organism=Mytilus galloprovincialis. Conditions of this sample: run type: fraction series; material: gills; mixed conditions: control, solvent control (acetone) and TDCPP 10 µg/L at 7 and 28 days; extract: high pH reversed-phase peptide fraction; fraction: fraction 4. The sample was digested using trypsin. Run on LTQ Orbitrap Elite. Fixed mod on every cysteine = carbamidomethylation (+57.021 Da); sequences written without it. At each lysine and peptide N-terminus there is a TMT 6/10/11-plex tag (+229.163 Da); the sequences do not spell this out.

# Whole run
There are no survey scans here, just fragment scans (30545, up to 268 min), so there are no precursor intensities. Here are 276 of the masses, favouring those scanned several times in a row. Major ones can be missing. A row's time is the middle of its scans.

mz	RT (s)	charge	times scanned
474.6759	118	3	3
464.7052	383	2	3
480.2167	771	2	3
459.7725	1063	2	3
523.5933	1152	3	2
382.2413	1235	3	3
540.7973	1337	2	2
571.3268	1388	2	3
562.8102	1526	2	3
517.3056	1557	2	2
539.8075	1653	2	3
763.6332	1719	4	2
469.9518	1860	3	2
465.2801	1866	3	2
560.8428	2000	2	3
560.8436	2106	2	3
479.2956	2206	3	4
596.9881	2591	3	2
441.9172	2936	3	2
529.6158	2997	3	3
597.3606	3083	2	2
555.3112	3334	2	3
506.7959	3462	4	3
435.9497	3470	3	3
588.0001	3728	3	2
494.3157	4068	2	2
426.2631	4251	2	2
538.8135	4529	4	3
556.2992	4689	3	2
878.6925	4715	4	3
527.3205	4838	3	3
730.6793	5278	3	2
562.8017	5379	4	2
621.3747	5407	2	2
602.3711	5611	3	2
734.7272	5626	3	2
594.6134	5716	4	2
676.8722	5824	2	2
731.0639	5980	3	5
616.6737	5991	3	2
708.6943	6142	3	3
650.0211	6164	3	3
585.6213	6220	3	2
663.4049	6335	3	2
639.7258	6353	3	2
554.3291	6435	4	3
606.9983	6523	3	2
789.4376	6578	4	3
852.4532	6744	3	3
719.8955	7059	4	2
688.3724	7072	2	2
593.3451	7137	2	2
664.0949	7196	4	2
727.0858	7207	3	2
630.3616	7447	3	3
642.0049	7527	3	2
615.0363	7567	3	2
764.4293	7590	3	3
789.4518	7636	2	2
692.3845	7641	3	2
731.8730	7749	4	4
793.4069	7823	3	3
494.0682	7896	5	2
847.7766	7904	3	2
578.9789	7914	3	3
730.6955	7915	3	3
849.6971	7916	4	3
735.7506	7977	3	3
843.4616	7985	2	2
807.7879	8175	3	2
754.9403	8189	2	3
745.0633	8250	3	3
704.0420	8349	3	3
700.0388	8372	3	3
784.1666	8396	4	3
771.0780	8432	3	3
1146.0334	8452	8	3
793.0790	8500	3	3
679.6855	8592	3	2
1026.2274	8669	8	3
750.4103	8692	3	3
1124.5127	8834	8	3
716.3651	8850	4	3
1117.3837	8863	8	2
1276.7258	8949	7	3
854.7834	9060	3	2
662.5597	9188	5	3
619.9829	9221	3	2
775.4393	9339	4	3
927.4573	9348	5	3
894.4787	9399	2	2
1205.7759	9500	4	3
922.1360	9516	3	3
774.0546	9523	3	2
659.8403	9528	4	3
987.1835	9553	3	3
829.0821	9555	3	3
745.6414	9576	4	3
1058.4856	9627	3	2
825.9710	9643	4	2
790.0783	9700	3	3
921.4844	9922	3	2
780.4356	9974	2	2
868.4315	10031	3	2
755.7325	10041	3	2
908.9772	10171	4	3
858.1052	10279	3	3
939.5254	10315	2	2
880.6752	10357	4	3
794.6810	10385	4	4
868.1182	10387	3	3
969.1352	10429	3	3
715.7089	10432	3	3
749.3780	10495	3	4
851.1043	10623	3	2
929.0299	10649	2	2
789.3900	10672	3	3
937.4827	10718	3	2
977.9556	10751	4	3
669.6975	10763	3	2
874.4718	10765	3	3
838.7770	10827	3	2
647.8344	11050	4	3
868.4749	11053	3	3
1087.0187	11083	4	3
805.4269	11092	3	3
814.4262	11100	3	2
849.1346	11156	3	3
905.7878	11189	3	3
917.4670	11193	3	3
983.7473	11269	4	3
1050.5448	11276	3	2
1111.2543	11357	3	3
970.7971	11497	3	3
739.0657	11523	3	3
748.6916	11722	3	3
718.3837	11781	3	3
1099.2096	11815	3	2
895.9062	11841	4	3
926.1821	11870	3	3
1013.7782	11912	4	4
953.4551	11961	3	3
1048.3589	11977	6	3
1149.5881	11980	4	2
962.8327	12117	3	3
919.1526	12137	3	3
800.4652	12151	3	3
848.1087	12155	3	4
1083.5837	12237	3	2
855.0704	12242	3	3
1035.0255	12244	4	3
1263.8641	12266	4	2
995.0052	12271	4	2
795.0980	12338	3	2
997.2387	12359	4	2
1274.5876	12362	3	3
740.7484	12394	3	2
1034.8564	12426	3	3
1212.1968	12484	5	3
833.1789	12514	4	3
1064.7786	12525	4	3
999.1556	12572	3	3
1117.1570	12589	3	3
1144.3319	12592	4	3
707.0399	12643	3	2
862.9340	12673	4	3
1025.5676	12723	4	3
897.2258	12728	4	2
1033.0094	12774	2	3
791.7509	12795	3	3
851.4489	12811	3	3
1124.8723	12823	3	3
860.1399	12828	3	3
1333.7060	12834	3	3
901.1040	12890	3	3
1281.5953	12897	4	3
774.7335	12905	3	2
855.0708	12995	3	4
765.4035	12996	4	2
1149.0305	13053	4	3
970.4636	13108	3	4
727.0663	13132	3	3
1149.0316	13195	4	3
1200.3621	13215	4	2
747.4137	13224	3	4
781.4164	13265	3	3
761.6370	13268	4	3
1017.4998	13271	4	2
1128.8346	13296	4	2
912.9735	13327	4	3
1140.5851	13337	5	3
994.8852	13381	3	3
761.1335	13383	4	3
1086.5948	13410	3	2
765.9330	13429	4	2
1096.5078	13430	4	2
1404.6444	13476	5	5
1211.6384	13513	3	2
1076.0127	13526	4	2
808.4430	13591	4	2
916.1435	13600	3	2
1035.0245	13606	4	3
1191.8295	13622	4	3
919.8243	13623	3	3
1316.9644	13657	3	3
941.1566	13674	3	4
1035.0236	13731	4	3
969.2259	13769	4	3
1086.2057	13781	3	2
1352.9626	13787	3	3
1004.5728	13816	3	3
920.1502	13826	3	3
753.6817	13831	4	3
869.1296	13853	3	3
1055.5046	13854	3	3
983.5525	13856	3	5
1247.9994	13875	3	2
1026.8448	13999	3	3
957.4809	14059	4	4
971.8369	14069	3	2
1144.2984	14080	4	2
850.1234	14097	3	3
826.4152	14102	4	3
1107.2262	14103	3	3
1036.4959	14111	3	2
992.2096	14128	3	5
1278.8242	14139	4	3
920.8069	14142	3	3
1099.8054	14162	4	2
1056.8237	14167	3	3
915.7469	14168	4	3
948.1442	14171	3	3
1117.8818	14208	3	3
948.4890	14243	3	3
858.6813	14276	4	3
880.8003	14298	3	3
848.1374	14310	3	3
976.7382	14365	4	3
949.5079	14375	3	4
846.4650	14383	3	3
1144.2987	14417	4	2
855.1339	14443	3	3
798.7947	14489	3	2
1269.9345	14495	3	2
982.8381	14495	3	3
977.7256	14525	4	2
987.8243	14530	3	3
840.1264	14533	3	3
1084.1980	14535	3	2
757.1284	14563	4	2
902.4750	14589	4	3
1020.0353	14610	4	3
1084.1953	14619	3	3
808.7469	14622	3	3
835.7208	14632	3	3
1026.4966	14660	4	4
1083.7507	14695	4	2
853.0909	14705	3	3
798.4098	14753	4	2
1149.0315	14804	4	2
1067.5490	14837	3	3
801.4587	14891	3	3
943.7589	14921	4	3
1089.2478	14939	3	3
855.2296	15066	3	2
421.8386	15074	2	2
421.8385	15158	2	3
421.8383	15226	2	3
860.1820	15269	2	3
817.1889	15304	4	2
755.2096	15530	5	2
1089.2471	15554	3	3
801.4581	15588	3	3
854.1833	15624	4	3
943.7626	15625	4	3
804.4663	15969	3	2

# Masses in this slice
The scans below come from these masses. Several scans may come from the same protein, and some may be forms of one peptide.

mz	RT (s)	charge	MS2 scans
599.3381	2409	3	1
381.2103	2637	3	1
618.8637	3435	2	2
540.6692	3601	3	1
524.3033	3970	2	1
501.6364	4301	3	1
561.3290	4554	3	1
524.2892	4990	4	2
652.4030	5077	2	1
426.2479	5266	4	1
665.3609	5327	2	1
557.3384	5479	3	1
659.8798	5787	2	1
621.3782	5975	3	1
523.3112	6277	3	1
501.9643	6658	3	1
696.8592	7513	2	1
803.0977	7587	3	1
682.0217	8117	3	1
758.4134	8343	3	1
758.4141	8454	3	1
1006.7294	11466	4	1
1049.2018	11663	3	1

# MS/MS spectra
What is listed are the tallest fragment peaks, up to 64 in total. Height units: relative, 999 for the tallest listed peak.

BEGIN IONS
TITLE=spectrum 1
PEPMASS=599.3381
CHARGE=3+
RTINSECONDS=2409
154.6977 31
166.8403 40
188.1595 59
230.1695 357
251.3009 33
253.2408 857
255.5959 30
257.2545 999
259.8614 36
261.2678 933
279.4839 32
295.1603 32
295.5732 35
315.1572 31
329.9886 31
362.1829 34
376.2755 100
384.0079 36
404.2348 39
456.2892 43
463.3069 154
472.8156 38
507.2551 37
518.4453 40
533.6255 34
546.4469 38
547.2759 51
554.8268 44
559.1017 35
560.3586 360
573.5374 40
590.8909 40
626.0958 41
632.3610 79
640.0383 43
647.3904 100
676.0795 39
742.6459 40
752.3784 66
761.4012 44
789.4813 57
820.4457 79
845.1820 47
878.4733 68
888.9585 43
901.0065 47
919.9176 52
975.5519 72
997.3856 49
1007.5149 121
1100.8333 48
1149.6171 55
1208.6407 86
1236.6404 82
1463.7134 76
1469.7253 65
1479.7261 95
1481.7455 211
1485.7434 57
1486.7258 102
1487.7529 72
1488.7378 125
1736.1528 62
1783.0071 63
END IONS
Peptide call: KSDEGSSSPSK 99%
Peak assignments: 230.1695 [whole tag], 376.2755 [y1], 463.3069 [y2], 560.3586 [y3], 647.3904 [y4], 789.4813 [b3], 878.4733 [y7], 975.5519 [b5], 1007.5149 [y8], 1149.6171 [b7], 1208.6407 [a8], 1236.6404 [b8]

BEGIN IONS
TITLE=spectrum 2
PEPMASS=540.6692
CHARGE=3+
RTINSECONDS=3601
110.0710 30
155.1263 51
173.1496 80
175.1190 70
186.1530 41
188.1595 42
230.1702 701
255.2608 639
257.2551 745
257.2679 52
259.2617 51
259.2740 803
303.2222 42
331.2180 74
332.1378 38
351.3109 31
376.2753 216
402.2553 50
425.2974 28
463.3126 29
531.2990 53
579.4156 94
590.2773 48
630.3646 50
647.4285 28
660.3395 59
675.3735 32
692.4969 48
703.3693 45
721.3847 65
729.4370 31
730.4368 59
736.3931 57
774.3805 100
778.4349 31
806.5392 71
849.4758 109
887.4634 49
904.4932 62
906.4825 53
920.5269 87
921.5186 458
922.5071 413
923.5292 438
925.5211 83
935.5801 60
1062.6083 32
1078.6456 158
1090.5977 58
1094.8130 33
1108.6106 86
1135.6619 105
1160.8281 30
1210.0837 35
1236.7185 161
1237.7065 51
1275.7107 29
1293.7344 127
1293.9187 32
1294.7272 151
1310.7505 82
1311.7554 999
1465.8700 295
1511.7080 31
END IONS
Peptide call: TAEENIKK 90%
Peak assignments: 230.1702 [whole tag], 303.2222 [a1], 331.2180 [b1], 376.2753 [y1], 402.2553 [b2], 531.2990 [b3], 660.3395 [b4], 774.3805 [b5], 887.4634 [b6]

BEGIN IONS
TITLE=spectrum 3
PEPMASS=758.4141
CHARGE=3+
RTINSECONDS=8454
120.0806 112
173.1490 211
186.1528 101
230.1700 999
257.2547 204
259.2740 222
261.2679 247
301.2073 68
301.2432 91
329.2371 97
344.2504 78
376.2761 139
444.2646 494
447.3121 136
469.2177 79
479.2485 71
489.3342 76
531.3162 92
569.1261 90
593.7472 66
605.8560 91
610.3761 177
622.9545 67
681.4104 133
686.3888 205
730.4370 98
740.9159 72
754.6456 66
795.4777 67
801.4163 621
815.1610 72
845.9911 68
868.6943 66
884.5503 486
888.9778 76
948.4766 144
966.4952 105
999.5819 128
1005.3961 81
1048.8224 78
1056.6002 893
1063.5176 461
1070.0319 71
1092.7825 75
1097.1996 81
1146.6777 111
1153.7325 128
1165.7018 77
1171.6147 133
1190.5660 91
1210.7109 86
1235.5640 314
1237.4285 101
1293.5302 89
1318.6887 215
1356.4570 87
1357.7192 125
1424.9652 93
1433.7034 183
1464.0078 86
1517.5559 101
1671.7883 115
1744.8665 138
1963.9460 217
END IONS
Peptide call: VDLEDFN[+0.9840]GDKAYAK 90%
Peak assignments: 120.0806 [F immonium], 230.1700 [whole tag], 301.2432 [a1], 329.2371 [b1], 376.2761 [y1], 444.2646 [b2], 447.3121 [y2], 605.8560 [y7²⁺], 610.3761 [y3], 681.4104 [y4], 686.3888 [b4], 801.4163 [b5], 948.4766 [b6], 1063.5176 [b7], 1210.7109 [y7], 1235.5640 [b9]

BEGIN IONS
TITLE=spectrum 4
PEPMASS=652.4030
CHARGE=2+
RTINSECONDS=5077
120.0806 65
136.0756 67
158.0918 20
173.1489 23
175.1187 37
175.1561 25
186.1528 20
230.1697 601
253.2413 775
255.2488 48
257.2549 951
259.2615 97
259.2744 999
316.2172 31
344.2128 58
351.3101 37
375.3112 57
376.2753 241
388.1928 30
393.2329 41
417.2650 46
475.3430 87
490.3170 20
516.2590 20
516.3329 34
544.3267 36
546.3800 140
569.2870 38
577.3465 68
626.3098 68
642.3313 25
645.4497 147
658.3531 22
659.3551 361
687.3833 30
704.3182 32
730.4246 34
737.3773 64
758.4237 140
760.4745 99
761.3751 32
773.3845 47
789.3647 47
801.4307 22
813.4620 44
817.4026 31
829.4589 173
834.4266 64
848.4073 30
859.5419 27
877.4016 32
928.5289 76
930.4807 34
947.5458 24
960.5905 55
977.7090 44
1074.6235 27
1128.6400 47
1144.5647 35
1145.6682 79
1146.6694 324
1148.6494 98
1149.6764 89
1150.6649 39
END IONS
Peptide call: NTVDVAVK 99%
Peak assignments: 230.1697 [whole tag], 316.2172 [a1], 344.2128 [b1], 376.2753 [y1], 417.2650 [a2], 475.3430 [y2], 516.3329 [a3], 544.3267 [b3], 546.3800 [y3], 642.3313 [b4-NH3], 645.4497 [y4], 659.3551 [b4], 730.4246 [a5], 758.4237 [b5], 760.4745 [y5], 829.4589 [b6], 859.5419 [y6], 928.5289 [b7], 960.5905 [y7]

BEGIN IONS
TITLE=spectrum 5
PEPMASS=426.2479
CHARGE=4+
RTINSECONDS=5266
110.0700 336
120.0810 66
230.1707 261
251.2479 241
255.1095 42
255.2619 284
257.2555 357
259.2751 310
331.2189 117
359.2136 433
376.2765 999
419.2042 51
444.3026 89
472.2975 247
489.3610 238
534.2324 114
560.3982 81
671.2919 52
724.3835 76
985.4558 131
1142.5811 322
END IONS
Peptide call: ELHDRFDALK 99%
Peak assignments: 110.0700 [H immonium], 120.0810 [F immonium], 230.1707 [whole tag], 331.2189 [a1], 359.2136 [b1], 376.2765 [y1], 419.2042 [int. DRF], 444.3026 [a2], 472.2975 [b2], 489.3610 [y2], 534.2324 [int. DRFD], 560.3982 [y3], 724.3835 [b4], 1142.5811 [b7]

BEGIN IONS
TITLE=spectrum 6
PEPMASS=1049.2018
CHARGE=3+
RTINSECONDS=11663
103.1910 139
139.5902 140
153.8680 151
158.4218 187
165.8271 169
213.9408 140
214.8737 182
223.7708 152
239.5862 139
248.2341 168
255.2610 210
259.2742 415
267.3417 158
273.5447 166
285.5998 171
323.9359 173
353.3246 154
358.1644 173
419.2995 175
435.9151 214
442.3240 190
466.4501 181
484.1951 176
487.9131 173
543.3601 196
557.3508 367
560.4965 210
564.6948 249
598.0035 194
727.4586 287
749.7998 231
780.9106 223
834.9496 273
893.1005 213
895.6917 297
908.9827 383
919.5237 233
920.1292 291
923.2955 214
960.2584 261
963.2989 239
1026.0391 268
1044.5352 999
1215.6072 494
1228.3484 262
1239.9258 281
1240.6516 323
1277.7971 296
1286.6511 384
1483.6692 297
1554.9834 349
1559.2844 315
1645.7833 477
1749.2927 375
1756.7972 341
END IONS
Peptide call: IVDIGSDDITIEPFDAPGTAIHSVYDR 90%
Peak assignments: 442.3240 [b2], 557.3508 [b3], 727.4586 [b5], 1044.5352 [b8], 1215.6072 [y11], 1240.6516 [b10-H2O], 1286.6511 [y12], 1645.7833 [y15]

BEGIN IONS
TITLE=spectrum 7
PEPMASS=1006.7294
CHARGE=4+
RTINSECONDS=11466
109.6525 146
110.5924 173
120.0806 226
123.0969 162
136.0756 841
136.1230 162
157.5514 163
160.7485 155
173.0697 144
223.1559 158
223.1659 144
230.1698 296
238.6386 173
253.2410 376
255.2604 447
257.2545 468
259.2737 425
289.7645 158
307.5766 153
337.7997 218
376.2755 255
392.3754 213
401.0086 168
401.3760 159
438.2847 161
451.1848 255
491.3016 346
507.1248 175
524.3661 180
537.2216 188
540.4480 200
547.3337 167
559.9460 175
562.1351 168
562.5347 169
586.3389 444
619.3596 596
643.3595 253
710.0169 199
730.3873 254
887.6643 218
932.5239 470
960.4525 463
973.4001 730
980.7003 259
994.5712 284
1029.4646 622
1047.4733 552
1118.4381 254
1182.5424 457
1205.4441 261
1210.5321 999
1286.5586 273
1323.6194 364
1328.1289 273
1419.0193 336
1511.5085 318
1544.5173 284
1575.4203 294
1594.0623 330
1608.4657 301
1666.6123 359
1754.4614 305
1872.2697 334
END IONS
Peptide call: SPATGSDDSYLFCNVPEHHDLEDYIAELQDK 90%
Peak assignments: 120.0806 [F immonium], 136.0756 [Y immonium], 230.1698 [whole tag], 376.2755 [y1], 491.3016 [y2], 586.3389 [b4], 619.3596 [y3], 643.3595 [b5], 730.3873 [b6], 932.5239 [y6], 960.4525 [b8], 1029.4646 [b9-H2O], 1047.4733 [b9], 1182.5424 [a10], 1210.5321 [b10], 1323.6194 [b11]

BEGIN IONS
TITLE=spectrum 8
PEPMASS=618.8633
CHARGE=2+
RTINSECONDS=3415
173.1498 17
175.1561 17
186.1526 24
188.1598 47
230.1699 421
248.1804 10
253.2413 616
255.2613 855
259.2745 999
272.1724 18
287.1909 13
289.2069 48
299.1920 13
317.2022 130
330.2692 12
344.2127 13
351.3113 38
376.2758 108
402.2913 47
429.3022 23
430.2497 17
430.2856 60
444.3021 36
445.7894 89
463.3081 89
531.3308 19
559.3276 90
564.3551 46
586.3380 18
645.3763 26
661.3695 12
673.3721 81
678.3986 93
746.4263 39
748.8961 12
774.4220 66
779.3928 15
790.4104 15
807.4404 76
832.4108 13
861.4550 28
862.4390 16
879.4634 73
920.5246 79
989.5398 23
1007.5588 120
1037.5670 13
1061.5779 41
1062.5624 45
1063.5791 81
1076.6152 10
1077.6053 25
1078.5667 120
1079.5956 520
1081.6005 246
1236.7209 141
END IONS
Peptide call: SLENTSK 99%
Peak assignments: 230.1699 [whole tag], 289.2069 [a1], 317.2022 [b1], 376.2758 [y1], 402.2913 [a2], 430.2856 [b2], 463.3081 [y2], 531.3308 [a3], 559.3276 [b3], 564.3551 [y3], 645.3763 [a4], 661.3695 [y4-NH3], 673.3721 [b4], 678.3986 [y4], 746.4263 [a5], 774.4220 [b5], 790.4104 [y5-NH3], 807.4404 [y5], 861.4550 [b6], 920.5246 [y6], 1236.7209 [precursor]

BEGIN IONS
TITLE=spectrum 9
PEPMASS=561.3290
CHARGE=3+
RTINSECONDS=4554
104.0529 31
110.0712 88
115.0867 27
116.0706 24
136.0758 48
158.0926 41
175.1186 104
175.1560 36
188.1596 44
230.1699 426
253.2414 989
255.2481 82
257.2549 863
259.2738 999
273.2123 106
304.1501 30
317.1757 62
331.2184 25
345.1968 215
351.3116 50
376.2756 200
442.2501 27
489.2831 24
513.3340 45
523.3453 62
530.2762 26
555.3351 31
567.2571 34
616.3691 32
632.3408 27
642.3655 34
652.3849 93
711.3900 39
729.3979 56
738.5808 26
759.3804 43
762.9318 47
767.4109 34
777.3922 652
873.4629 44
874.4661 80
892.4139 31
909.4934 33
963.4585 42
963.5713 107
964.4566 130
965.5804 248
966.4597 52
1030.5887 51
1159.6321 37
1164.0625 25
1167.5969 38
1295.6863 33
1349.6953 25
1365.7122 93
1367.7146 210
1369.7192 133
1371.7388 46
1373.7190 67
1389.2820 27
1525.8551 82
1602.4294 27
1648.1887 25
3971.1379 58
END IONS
Peptide call: GKEAADEFK 90%
Peak assignments: 230.1699 [whole tag], 376.2756 [y1], 523.3453 [y2], 652.3849 [y3], 767.4109 [y4], 909.4934 [y6], 1030.5887 [b6], 1159.6321 [b7]

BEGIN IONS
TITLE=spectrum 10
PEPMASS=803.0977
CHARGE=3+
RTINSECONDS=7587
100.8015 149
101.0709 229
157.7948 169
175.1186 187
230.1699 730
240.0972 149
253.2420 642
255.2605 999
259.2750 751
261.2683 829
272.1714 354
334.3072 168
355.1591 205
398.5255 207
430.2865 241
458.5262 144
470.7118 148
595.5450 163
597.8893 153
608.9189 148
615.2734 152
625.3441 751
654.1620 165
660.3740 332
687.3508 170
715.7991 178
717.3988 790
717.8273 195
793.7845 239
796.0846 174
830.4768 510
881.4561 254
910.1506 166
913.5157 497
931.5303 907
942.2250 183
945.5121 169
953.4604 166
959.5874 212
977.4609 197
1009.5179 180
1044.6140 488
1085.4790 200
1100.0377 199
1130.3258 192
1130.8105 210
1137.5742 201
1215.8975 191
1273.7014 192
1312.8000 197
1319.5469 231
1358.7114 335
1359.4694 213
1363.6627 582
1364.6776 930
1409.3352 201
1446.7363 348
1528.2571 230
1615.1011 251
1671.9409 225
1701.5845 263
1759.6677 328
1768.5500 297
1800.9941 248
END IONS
Peptide call: SLTEGLTLPEQQQQPQQPR 99%
Peak assignments: 101.0709 [Q immonium], 175.1186 [y1], 230.1699 [whole tag], 272.1714 [y2], 355.1591 [int. PEQ], 430.2865 [b2], 625.3441 [y5], 660.3740 [b4], 717.3988 [b5], 830.4768 [b6], 881.4561 [y7], 913.5157 [b7-H2O], 931.5303 [b7], 1009.5179 [y8], 1044.6140 [b8], 1137.5742 [y9], 1363.6627 [y11], 1364.6776 [y11 M+1]

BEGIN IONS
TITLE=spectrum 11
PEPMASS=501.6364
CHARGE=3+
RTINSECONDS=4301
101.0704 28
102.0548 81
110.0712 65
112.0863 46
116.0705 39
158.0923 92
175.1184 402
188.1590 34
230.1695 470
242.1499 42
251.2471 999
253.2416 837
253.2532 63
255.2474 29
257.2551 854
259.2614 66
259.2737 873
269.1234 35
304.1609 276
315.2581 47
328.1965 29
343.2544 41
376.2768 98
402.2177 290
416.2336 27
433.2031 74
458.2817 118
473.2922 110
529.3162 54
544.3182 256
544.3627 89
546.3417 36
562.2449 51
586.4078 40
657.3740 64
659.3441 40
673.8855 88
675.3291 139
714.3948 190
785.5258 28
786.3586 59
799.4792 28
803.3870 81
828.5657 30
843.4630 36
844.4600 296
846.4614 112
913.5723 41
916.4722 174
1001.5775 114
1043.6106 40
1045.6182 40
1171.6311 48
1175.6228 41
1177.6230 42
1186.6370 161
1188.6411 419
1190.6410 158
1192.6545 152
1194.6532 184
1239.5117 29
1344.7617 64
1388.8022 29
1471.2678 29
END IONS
Peptide call: KLQLEEER 90%
Peak assignments: 101.0704 [Q immonium], 102.0548 [E immonium], 112.0863 [R-NH3 immonium], 158.0923 [y1-NH3], 175.1184 [y1], 230.1695 [whole tag], 304.1609 [y2], 433.2031 [y3], 562.2449 [y4], 675.3291 [y5], 786.3586 [y6-NH3], 803.3870 [y6], 828.5657 [b3], 916.4722 [y7]

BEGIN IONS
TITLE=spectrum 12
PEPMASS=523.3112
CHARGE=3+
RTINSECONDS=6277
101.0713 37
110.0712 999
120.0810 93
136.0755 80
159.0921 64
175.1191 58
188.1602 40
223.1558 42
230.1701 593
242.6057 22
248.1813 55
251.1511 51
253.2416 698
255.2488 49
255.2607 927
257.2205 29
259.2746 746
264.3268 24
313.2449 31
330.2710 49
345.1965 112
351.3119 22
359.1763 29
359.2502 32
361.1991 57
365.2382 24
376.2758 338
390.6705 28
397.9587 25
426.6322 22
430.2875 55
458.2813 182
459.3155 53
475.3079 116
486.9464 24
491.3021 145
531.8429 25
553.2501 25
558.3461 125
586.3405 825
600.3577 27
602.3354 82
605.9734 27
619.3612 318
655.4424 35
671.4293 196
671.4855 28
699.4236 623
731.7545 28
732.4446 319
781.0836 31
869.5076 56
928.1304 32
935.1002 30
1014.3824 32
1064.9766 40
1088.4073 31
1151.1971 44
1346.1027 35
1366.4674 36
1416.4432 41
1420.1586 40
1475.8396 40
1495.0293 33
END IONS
Peptide call: DLQLHLQDK 99%
Peak assignments: 101.0713 [Q immonium], 110.0712 [H immonium], 223.1558 [int. LH-CO], 230.1701 [whole tag], 251.1511 [int. LH], 345.1965 [b1], 359.2502 [y1-NH3], 376.2758 [y1], 430.2875 [a2], 458.2813 [b2], 491.3021 [y2], 558.3461 [a3], 586.3405 [b3], 602.3354 [y3-NH3], 619.3612 [y3], 671.4293 [a4], 699.4236 [b4], 732.4446 [y4], 869.5076 [y5]

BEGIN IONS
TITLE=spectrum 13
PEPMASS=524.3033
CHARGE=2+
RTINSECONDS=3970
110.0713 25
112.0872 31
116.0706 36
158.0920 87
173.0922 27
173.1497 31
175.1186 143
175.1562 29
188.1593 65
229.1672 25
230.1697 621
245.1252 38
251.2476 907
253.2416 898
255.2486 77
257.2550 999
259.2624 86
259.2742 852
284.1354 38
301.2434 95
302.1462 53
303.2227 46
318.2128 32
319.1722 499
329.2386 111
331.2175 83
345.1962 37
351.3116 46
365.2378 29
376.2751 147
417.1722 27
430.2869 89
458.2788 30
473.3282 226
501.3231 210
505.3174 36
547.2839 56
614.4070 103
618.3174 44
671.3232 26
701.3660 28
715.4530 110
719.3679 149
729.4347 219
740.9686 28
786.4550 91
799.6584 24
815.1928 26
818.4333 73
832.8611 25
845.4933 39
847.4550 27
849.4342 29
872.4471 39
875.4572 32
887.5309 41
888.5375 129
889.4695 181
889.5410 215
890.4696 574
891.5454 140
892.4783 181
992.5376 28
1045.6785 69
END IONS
Peptide call: VTALDGSR 99%
Peak assignments: 112.0872 [R-NH3 immonium], 158.0920 [y1-NH3], 175.1186 [y1], 230.1697 [whole tag], 245.1252 [y2-NH3], 301.2434 [a1], 302.1462 [y3-NH3], 319.1722 [y3], 329.2386 [b1], 417.1722 [y4-NH3], 430.2869 [b2], 473.3282 [a3], 501.3231 [b3], 547.2839 [y5], 614.4070 [b4], 618.3174 [y6], 719.3679 [y7], 729.4347 [b5], 786.4550 [b6]

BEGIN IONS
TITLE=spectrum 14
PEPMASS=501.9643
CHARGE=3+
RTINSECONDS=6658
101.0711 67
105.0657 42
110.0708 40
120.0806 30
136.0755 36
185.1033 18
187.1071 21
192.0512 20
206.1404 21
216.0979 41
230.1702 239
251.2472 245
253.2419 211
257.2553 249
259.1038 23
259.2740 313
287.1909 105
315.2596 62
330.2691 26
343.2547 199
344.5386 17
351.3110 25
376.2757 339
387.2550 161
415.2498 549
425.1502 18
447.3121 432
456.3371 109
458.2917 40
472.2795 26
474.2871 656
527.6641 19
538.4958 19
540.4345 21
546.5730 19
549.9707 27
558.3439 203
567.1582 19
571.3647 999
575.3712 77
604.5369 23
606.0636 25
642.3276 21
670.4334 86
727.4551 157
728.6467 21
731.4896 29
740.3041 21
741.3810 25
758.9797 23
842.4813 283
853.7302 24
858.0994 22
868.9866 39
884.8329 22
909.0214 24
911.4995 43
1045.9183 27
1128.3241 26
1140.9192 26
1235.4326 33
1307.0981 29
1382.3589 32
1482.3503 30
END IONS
Peptide call: IIDVGDSQAK 99%
Peak assignments: 101.0711 [Q immonium], 216.0979 [int. SQ], 230.1702 [whole tag], 315.2596 [a1], 343.2547 [b1], 376.2757 [y1], 447.3121 [y2], 456.3371 [b2], 558.3439 [y3-NH3], 571.3647 [b3], 575.3712 [y3], 670.4334 [b4], 727.4551 [b5], 842.4813 [b6], 911.4995 [b7-H2O]

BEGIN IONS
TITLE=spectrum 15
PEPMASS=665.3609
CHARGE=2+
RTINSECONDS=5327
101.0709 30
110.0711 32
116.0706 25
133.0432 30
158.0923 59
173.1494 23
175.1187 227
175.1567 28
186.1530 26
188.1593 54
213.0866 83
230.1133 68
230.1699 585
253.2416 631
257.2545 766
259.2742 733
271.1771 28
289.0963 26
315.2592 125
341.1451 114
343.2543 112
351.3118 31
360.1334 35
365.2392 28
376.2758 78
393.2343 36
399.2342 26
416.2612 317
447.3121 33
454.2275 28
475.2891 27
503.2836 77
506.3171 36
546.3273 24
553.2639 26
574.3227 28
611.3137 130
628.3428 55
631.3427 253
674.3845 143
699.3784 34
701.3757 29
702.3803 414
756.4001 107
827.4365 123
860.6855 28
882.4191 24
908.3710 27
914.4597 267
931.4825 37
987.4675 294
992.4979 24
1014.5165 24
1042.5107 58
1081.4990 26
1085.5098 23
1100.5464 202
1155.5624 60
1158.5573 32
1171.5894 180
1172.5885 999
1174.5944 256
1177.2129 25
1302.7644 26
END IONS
Peptide call: LCAGAPDQLR 99%
Peak assignments: 101.0709 [Q immonium], 133.0432 [C(cam) immonium], 158.0923 [y1-NH3], 175.1187 [y1], 230.1699 [whole tag], 271.1771 [y2-NH3], 289.0963 [int. CAG], 315.2592 [a1], 341.1451 [int. PDQ], 343.2543 [b1], 360.1334 [int. CAGA], 399.2342 [y3-NH3], 416.2612 [y3], 454.2275 [int. PDQL], 475.2891 [a2], 503.2836 [b2], 546.3273 [a3], 574.3227 [b3], 611.3137 [y5-NH3], 628.3428 [y5], 631.3427 [b4], 674.3845 [a5], 699.3784 [y6], 702.3803 [b5], 756.4001 [y7], 827.4365 [y8], 914.4597 [b7], 987.4675 [y9], 1014.5165 [a8], 1042.5107 [b8]

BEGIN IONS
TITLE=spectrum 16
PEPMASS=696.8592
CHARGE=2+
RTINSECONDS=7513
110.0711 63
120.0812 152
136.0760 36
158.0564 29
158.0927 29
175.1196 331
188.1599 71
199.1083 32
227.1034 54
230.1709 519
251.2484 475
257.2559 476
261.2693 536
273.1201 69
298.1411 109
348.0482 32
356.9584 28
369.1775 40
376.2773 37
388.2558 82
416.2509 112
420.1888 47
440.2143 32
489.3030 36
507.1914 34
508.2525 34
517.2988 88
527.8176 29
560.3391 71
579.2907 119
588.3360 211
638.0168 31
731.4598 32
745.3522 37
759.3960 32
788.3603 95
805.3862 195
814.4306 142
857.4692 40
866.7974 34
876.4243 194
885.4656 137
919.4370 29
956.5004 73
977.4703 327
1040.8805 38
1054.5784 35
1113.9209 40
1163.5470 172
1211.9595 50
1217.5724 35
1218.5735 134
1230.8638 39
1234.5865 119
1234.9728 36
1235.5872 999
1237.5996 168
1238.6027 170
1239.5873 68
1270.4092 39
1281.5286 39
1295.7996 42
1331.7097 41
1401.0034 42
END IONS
Peptide call: WTAPEAAFDR 99%
Peak assignments: 120.0812 [F immonium], 158.0927 [y1-NH3], 175.1196 [y1], 230.1709 [whole tag], 273.1201 [y2-NH3], 298.1411 [int. APE], 369.1775 [int. APEA], 388.2558 [a1], 416.2509 [b1], 420.1888 [y3-NH3], 489.3030 [a2], 508.2525 [y4], 517.2988 [b2], 560.3391 [a3], 579.2907 [y5], 588.3360 [b3], 788.3603 [y7-NH3], 805.3862 [y7], 814.4306 [b5], 857.4692 [a6], 876.4243 [y8], 885.4656 [b6], 956.5004 [b7], 977.4703 [y9]

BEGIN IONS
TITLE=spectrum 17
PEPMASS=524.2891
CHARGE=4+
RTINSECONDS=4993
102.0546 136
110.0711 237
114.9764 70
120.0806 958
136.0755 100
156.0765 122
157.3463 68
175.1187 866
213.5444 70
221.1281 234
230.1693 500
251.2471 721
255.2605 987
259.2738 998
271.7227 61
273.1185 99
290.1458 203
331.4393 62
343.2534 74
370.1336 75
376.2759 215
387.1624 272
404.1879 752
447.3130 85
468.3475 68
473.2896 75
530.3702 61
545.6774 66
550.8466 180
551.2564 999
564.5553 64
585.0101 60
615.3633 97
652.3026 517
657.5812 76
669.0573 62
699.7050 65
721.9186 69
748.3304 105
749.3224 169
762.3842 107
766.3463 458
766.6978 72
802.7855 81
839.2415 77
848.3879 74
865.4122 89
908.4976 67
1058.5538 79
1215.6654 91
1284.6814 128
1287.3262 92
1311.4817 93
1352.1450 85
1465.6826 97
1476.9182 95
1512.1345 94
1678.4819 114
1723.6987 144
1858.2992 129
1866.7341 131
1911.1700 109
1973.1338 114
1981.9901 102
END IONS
Peptide call: KRLEDEVNTFNDR 99%
Peak assignments: 102.0546 [E immonium], 120.0806 [F immonium], 175.1187 [y1], 230.1693 [whole tag], 273.1185 [y2-NH3], 290.1458 [y2], 387.1624 [y3-NH3], 404.1879 [y3], 550.8466 [b5²⁺], 551.2564 [y4], 615.3633 [b6²⁺], 652.3026 [y5], 721.9186 [b8²⁺], 748.3304 [y6-H2O], 749.3224 [y6-NH3], 766.3463 [y6], 848.3879 [y7-NH3], 865.4122 [y7]

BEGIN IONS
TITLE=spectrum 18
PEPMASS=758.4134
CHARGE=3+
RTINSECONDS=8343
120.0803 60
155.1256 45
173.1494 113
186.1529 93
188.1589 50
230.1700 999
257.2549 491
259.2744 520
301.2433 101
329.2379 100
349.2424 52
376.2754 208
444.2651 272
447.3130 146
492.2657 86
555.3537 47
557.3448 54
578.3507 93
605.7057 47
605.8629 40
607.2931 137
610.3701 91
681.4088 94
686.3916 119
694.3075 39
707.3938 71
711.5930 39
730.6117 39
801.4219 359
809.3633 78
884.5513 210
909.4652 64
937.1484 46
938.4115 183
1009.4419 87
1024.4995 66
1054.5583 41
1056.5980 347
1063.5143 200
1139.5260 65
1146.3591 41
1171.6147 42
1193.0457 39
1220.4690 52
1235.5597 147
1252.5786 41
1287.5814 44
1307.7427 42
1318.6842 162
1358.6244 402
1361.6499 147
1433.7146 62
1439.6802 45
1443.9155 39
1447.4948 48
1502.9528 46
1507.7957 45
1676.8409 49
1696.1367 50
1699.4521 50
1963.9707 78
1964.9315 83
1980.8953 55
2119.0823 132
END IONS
The same precursor as scan 3, but 2 min earlier. The peaks in common include scan 3's b5, b7, b9, y1, y2, y3, y4 and y7²⁺.
Peptide call: VDLEDFN[+0.9840]GDKAYAK 90%
Peak assignments: 120.0803 [F immonium], 230.1700 [whole tag], 301.2433 [a1], 329.2379 [b1], 376.2754 [y1], 444.2651 [b2], 447.3130 [y2], 557.3448 [b3], 605.8629 [y7²⁺], 610.3701 [y3], 681.4088 [y4], 686.3916 [b4], 707.3938 [int. DKAY], 801.4219 [b5], 1063.5143 [b7], 1235.5597 [b9], 1307.7427 [y8-H2O]

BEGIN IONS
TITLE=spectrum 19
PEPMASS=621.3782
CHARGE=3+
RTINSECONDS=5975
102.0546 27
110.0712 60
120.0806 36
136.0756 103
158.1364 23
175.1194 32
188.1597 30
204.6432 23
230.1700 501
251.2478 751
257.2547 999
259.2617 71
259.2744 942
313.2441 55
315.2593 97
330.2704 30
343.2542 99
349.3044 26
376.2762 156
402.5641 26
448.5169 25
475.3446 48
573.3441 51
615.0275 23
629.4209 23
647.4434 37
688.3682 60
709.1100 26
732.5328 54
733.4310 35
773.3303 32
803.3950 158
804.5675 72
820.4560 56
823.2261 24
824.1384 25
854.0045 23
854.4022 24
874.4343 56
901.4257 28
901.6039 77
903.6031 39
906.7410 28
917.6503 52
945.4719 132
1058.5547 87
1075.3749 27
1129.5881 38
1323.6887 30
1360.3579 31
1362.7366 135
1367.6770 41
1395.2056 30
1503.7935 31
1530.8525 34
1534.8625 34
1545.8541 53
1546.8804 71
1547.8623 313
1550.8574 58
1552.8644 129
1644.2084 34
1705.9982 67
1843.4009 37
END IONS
Peptide call: ITEDDAALAKK 99%
Peak assignments: 102.0546 [E immonium], 230.1700 [whole tag], 315.2593 [a1], 343.2542 [b1], 376.2762 [y1], 573.3441 [b3], 688.3682 [b4], 803.3950 [b5], 804.5675 [y3], 874.4343 [b6], 917.6503 [y4], 945.4719 [b7], 1058.5547 [b8], 1129.5881 [b9]

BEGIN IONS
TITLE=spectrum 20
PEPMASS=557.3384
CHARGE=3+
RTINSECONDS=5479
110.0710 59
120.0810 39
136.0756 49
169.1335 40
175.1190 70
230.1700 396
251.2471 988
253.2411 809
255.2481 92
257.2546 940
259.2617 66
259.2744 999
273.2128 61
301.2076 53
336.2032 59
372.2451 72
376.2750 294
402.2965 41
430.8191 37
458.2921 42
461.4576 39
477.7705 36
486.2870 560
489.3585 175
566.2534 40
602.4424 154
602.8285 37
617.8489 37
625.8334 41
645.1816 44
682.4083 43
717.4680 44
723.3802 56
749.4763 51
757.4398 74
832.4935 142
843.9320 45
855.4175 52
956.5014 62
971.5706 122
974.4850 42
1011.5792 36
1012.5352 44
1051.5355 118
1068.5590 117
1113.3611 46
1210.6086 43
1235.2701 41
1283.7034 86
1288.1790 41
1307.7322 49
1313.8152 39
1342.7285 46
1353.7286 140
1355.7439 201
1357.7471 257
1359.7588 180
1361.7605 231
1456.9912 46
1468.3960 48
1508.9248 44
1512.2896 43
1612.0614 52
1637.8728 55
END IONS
Peptide call: AANPVRDDLIK 99%
Peak assignments: 230.1700 [whole tag], 273.2128 [a1], 301.2076 [b1], 372.2451 [b2], 376.2750 [y1], 458.2921 [a3], 486.2870 [b3], 489.3585 [y2], 602.4424 [y3], 682.4083 [b5], 717.4680 [y4], 832.4935 [y5], 971.5706 [y6-NH3], 1051.5355 [b8-NH3], 1068.5590 [b8]

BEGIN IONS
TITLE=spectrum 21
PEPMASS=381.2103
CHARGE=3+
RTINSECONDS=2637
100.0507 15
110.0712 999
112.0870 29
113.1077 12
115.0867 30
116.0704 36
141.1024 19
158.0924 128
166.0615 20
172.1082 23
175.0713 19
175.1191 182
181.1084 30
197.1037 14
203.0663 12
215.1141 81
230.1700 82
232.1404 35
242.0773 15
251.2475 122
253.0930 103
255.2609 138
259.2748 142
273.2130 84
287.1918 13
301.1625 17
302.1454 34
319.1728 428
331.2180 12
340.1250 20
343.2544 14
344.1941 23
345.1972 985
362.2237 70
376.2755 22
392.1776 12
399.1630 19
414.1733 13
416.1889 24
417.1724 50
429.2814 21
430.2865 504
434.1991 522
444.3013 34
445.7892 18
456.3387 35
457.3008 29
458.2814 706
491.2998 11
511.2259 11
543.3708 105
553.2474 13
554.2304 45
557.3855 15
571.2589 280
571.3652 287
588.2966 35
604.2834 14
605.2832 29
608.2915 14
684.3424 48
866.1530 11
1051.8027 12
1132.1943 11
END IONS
Peptide call: DIIHDSGR 99%
Peak assignments: 110.0712 [H immonium], 112.0870 [R-NH3 immonium], 158.0924 [y1-NH3], 175.0713 [int. DS-CO], 175.1191 [y1], 203.0663 [int. DS], 215.1141 [y2-NH3], 230.1700 [whole tag], 232.1404 [y2], 253.0930 [int. HD], 301.1625 [y3-H2O], 302.1454 [y3-NH3], 319.1728 [y3], 340.1250 [int. HDS], 345.1972 [b1], 416.1889 [y4-H2O], 417.1724 [y4-NH3], 430.2865 [a2], 434.1991 [y4], 458.2814 [b2], 543.3708 [a3], 553.2474 [y5-H2O], 554.2304 [y5-NH3], 571.2589 [y5], 571.3652 [b3], 684.3424 [y6]

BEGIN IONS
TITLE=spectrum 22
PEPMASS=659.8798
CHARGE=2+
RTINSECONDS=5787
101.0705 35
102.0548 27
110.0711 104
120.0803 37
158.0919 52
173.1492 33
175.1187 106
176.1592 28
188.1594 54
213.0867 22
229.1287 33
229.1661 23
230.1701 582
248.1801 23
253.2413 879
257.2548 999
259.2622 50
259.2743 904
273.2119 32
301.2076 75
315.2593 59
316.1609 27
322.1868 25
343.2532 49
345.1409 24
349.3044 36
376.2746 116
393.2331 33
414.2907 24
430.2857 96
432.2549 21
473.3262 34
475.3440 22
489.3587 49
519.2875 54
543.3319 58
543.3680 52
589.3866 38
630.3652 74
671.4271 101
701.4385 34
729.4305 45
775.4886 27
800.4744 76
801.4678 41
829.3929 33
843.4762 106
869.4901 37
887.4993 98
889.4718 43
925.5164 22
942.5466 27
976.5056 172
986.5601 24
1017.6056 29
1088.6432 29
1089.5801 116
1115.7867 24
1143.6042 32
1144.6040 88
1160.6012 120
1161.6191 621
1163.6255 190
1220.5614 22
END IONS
Peptide call: LSLQESVSAR 99%
Peak assignments: 101.0705 [Q immonium], 102.0548 [E immonium], 158.0919 [y1-NH3], 175.1187 [y1], 229.1287 [y2-NH3], 230.1701 [whole tag], 315.2593 [a1], 316.1609 [y3-NH3], 343.2532 [b1], 430.2857 [b2], 432.2549 [y4], 519.2875 [y5], 543.3680 [b3], 671.4271 [b4], 800.4744 [b5], 869.4901 [b6-H2O], 887.4993 [b6], 889.4718 [y8], 976.5056 [y9]
Probable co-eluting peptide: ALESVNVK [z=2] - 376.2746 [y1], 414.2907 [b2], 475.3440 [y2], 543.3319 [b3], 589.3866 [y3], 630.3652 [b4], 729.4305 [b5], 775.4886 [y5], 843.4762 [b6], 942.5466 [b7], 1017.6056 [y7]

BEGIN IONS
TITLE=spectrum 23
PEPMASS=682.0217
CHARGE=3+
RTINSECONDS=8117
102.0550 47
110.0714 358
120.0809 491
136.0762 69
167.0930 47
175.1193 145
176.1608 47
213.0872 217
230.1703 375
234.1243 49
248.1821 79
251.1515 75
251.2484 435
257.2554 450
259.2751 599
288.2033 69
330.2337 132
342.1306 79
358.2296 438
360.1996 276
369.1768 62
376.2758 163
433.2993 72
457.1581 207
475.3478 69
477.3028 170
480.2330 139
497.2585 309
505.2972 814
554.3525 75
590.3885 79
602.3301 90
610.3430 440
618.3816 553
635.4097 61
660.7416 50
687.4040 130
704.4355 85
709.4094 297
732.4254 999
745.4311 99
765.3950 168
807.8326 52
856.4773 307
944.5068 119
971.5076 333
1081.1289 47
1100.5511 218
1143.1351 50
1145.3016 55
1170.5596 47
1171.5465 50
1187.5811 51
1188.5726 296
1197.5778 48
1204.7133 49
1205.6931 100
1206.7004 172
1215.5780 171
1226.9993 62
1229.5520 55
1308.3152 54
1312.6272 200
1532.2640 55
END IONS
Peptide call: QFLNPDEDFVLHGQR 99%
Peak assignments: 102.0550 [E immonium], 110.0714 [H immonium], 120.0809 [F immonium], 175.1193 [y1], 213.0872 [int. PD], 230.1703 [whole tag], 251.1515 [int. LH], 330.2337 [a1], 342.1306 [int. PDE], 358.2296 [b1], 360.1996 [y3], 457.1581 [int. PDED], 477.3028 [a2], 480.2330 [y4-NH3], 497.2585 [y4], 505.2972 [b2], 590.3885 [a3], 610.3430 [y5], 618.3816 [b3], 704.4355 [a4], 709.4094 [y6], 732.4254 [b4], 856.4773 [y7], 944.5068 [b6], 971.5076 [y8], 1100.5511 [y9], 1170.5596 [b8-H2O], 1171.5465 [b8-NH3], 1188.5726 [b8], 1197.5778 [y10-H2O], 1215.5780 [y10], 1312.6272 [y11]

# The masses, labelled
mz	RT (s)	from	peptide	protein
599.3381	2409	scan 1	KSDEGSSSPSK	Lethal(2) giant larvae protein (A0A8B6C4P6)
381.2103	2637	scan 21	DIIHDSGR	Large ribosomal subunit protein uL2 (A0A8B6C5C7)
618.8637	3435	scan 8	SLENTSK	Uncharacterized protein (A0A8B6GYH4)
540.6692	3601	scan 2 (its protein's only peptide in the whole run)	TAEENIKK	Fibrinogen C-terminal domain-containing protein (A0A8B6FJ43) (rests on one peptide)
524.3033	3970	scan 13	VTALDGSR	Lethal(2) giant larvae protein (A0A8B6C4P6)
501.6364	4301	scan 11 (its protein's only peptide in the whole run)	KLQLEEER	Cilia- and flagella-associated protein 97 (A0A8B6G465) (rests on one peptide)
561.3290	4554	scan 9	GKEAADEFK	TCTP
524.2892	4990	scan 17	KRLEDEVNTFNDR	Septin (A0A8B6BFN0)
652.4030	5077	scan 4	NTVDVAVK	Tyrosine-protein kinase (A0A8B6HGT8)
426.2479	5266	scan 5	ELHDRFDALK	Septin (A0A8B6BFN0)
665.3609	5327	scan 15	LCAGAPDQLR	Myosin VI (A0A8B6H0Z6)
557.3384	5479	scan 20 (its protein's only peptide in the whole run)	AANPVRDDLIK	Deoxyribose-phosphate aldolase (A0A8B6D0R4) (rests on one peptide)
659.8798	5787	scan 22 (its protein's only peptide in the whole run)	LSLQESVSAR	Papilin (A0A8B6GNB5) (rests on one peptide)
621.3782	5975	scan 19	ITEDDAALAKK	Lethal(2) giant larvae protein (A0A8B6C4P6)
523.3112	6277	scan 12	DLQLHLQDK	Centriolin (A0A8B6DEI8)
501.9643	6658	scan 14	IIDVGDSQAK	Lethal(2) giant larvae protein (A0A8B6C4P6)
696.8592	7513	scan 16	WTAPEAAFDR	Tyrosine-protein kinase (A0A8B6HGT8)
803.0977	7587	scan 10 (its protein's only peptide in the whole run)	SLTEGLTLPEQQQQPQQPR	Protein TBATA (A0A8B6BY88) (rests on one peptide)
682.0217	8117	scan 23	QFLNPDEDFVLHGQR	Uncharacterized protein (A0A8B6GYH4)
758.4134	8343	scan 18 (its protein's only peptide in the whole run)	VDLEDFN[+0.9840]GDKAYAK	Fibrinogen C-terminal domain-containing protein (A0A8B6FJ43) (rests on one peptide)
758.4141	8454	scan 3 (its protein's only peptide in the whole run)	VDLEDFN[+0.9840]GDKAYAK	Fibrinogen C-terminal domain-containing protein (A0A8B6FJ43) (rests on one peptide)
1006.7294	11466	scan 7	SPATGSDDSYLFCNVPEHHDLEDYIAELQDK	Centriolin (A0A8B6DEI8)
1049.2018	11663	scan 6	IVDIGSDDITIEPFDAPGTAIHSVYDR	Myosin VI (A0A8B6H0Z6)

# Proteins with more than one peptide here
- Scans 1, 13, 14 and 19: 4 peptides of Lethal(2) giant larvae protein (MGAL_10B072131, A0A8B6C4P6). These scans cover residues 122-131, 400-410, 510-517 and 762-772 of its 789 residues.
- Scans 2, 3 and 18: 2 peptides of Fibrinogen C-terminal domain-containing protein (MGAL_10B032175, A0A8B6FJ43). These scans cover residues 187-194 and 307-320 of its 423 residues.
- Scans 4 and 16: 2 peptides of Tyrosine-protein kinase (MGAL_10B062875, A0A8B6HGT8). These scans cover residues 258-265 and 399-408 of its 511 residues.
- Scans 5 and 17: 2 peptides of Septin (MGAL_10B044968, A0A8B6BFN0). These scans cover residues 368-377 and 392-404 of its 421 residues.
- Scans 6 and 15: 2 peptides of Myosin VI (MGAL_10B023042, A0A8B6H0Z6). These scans cover residues 21-47 and 252-261 of its 1258 residues.
- Scans 7 and 12: 2 peptides of Centriolin (MGAL_10B019106, A0A8B6DEI8). These scans cover residues 840-848 and 1533-1563 of its 2635 residues.
- Scans 8 and 23: 2 peptides of Uncharacterized protein (MGAL_10B043929, A0A8B6GYH4). These scans cover residues 9-23 and 71-77 of its 354 residues.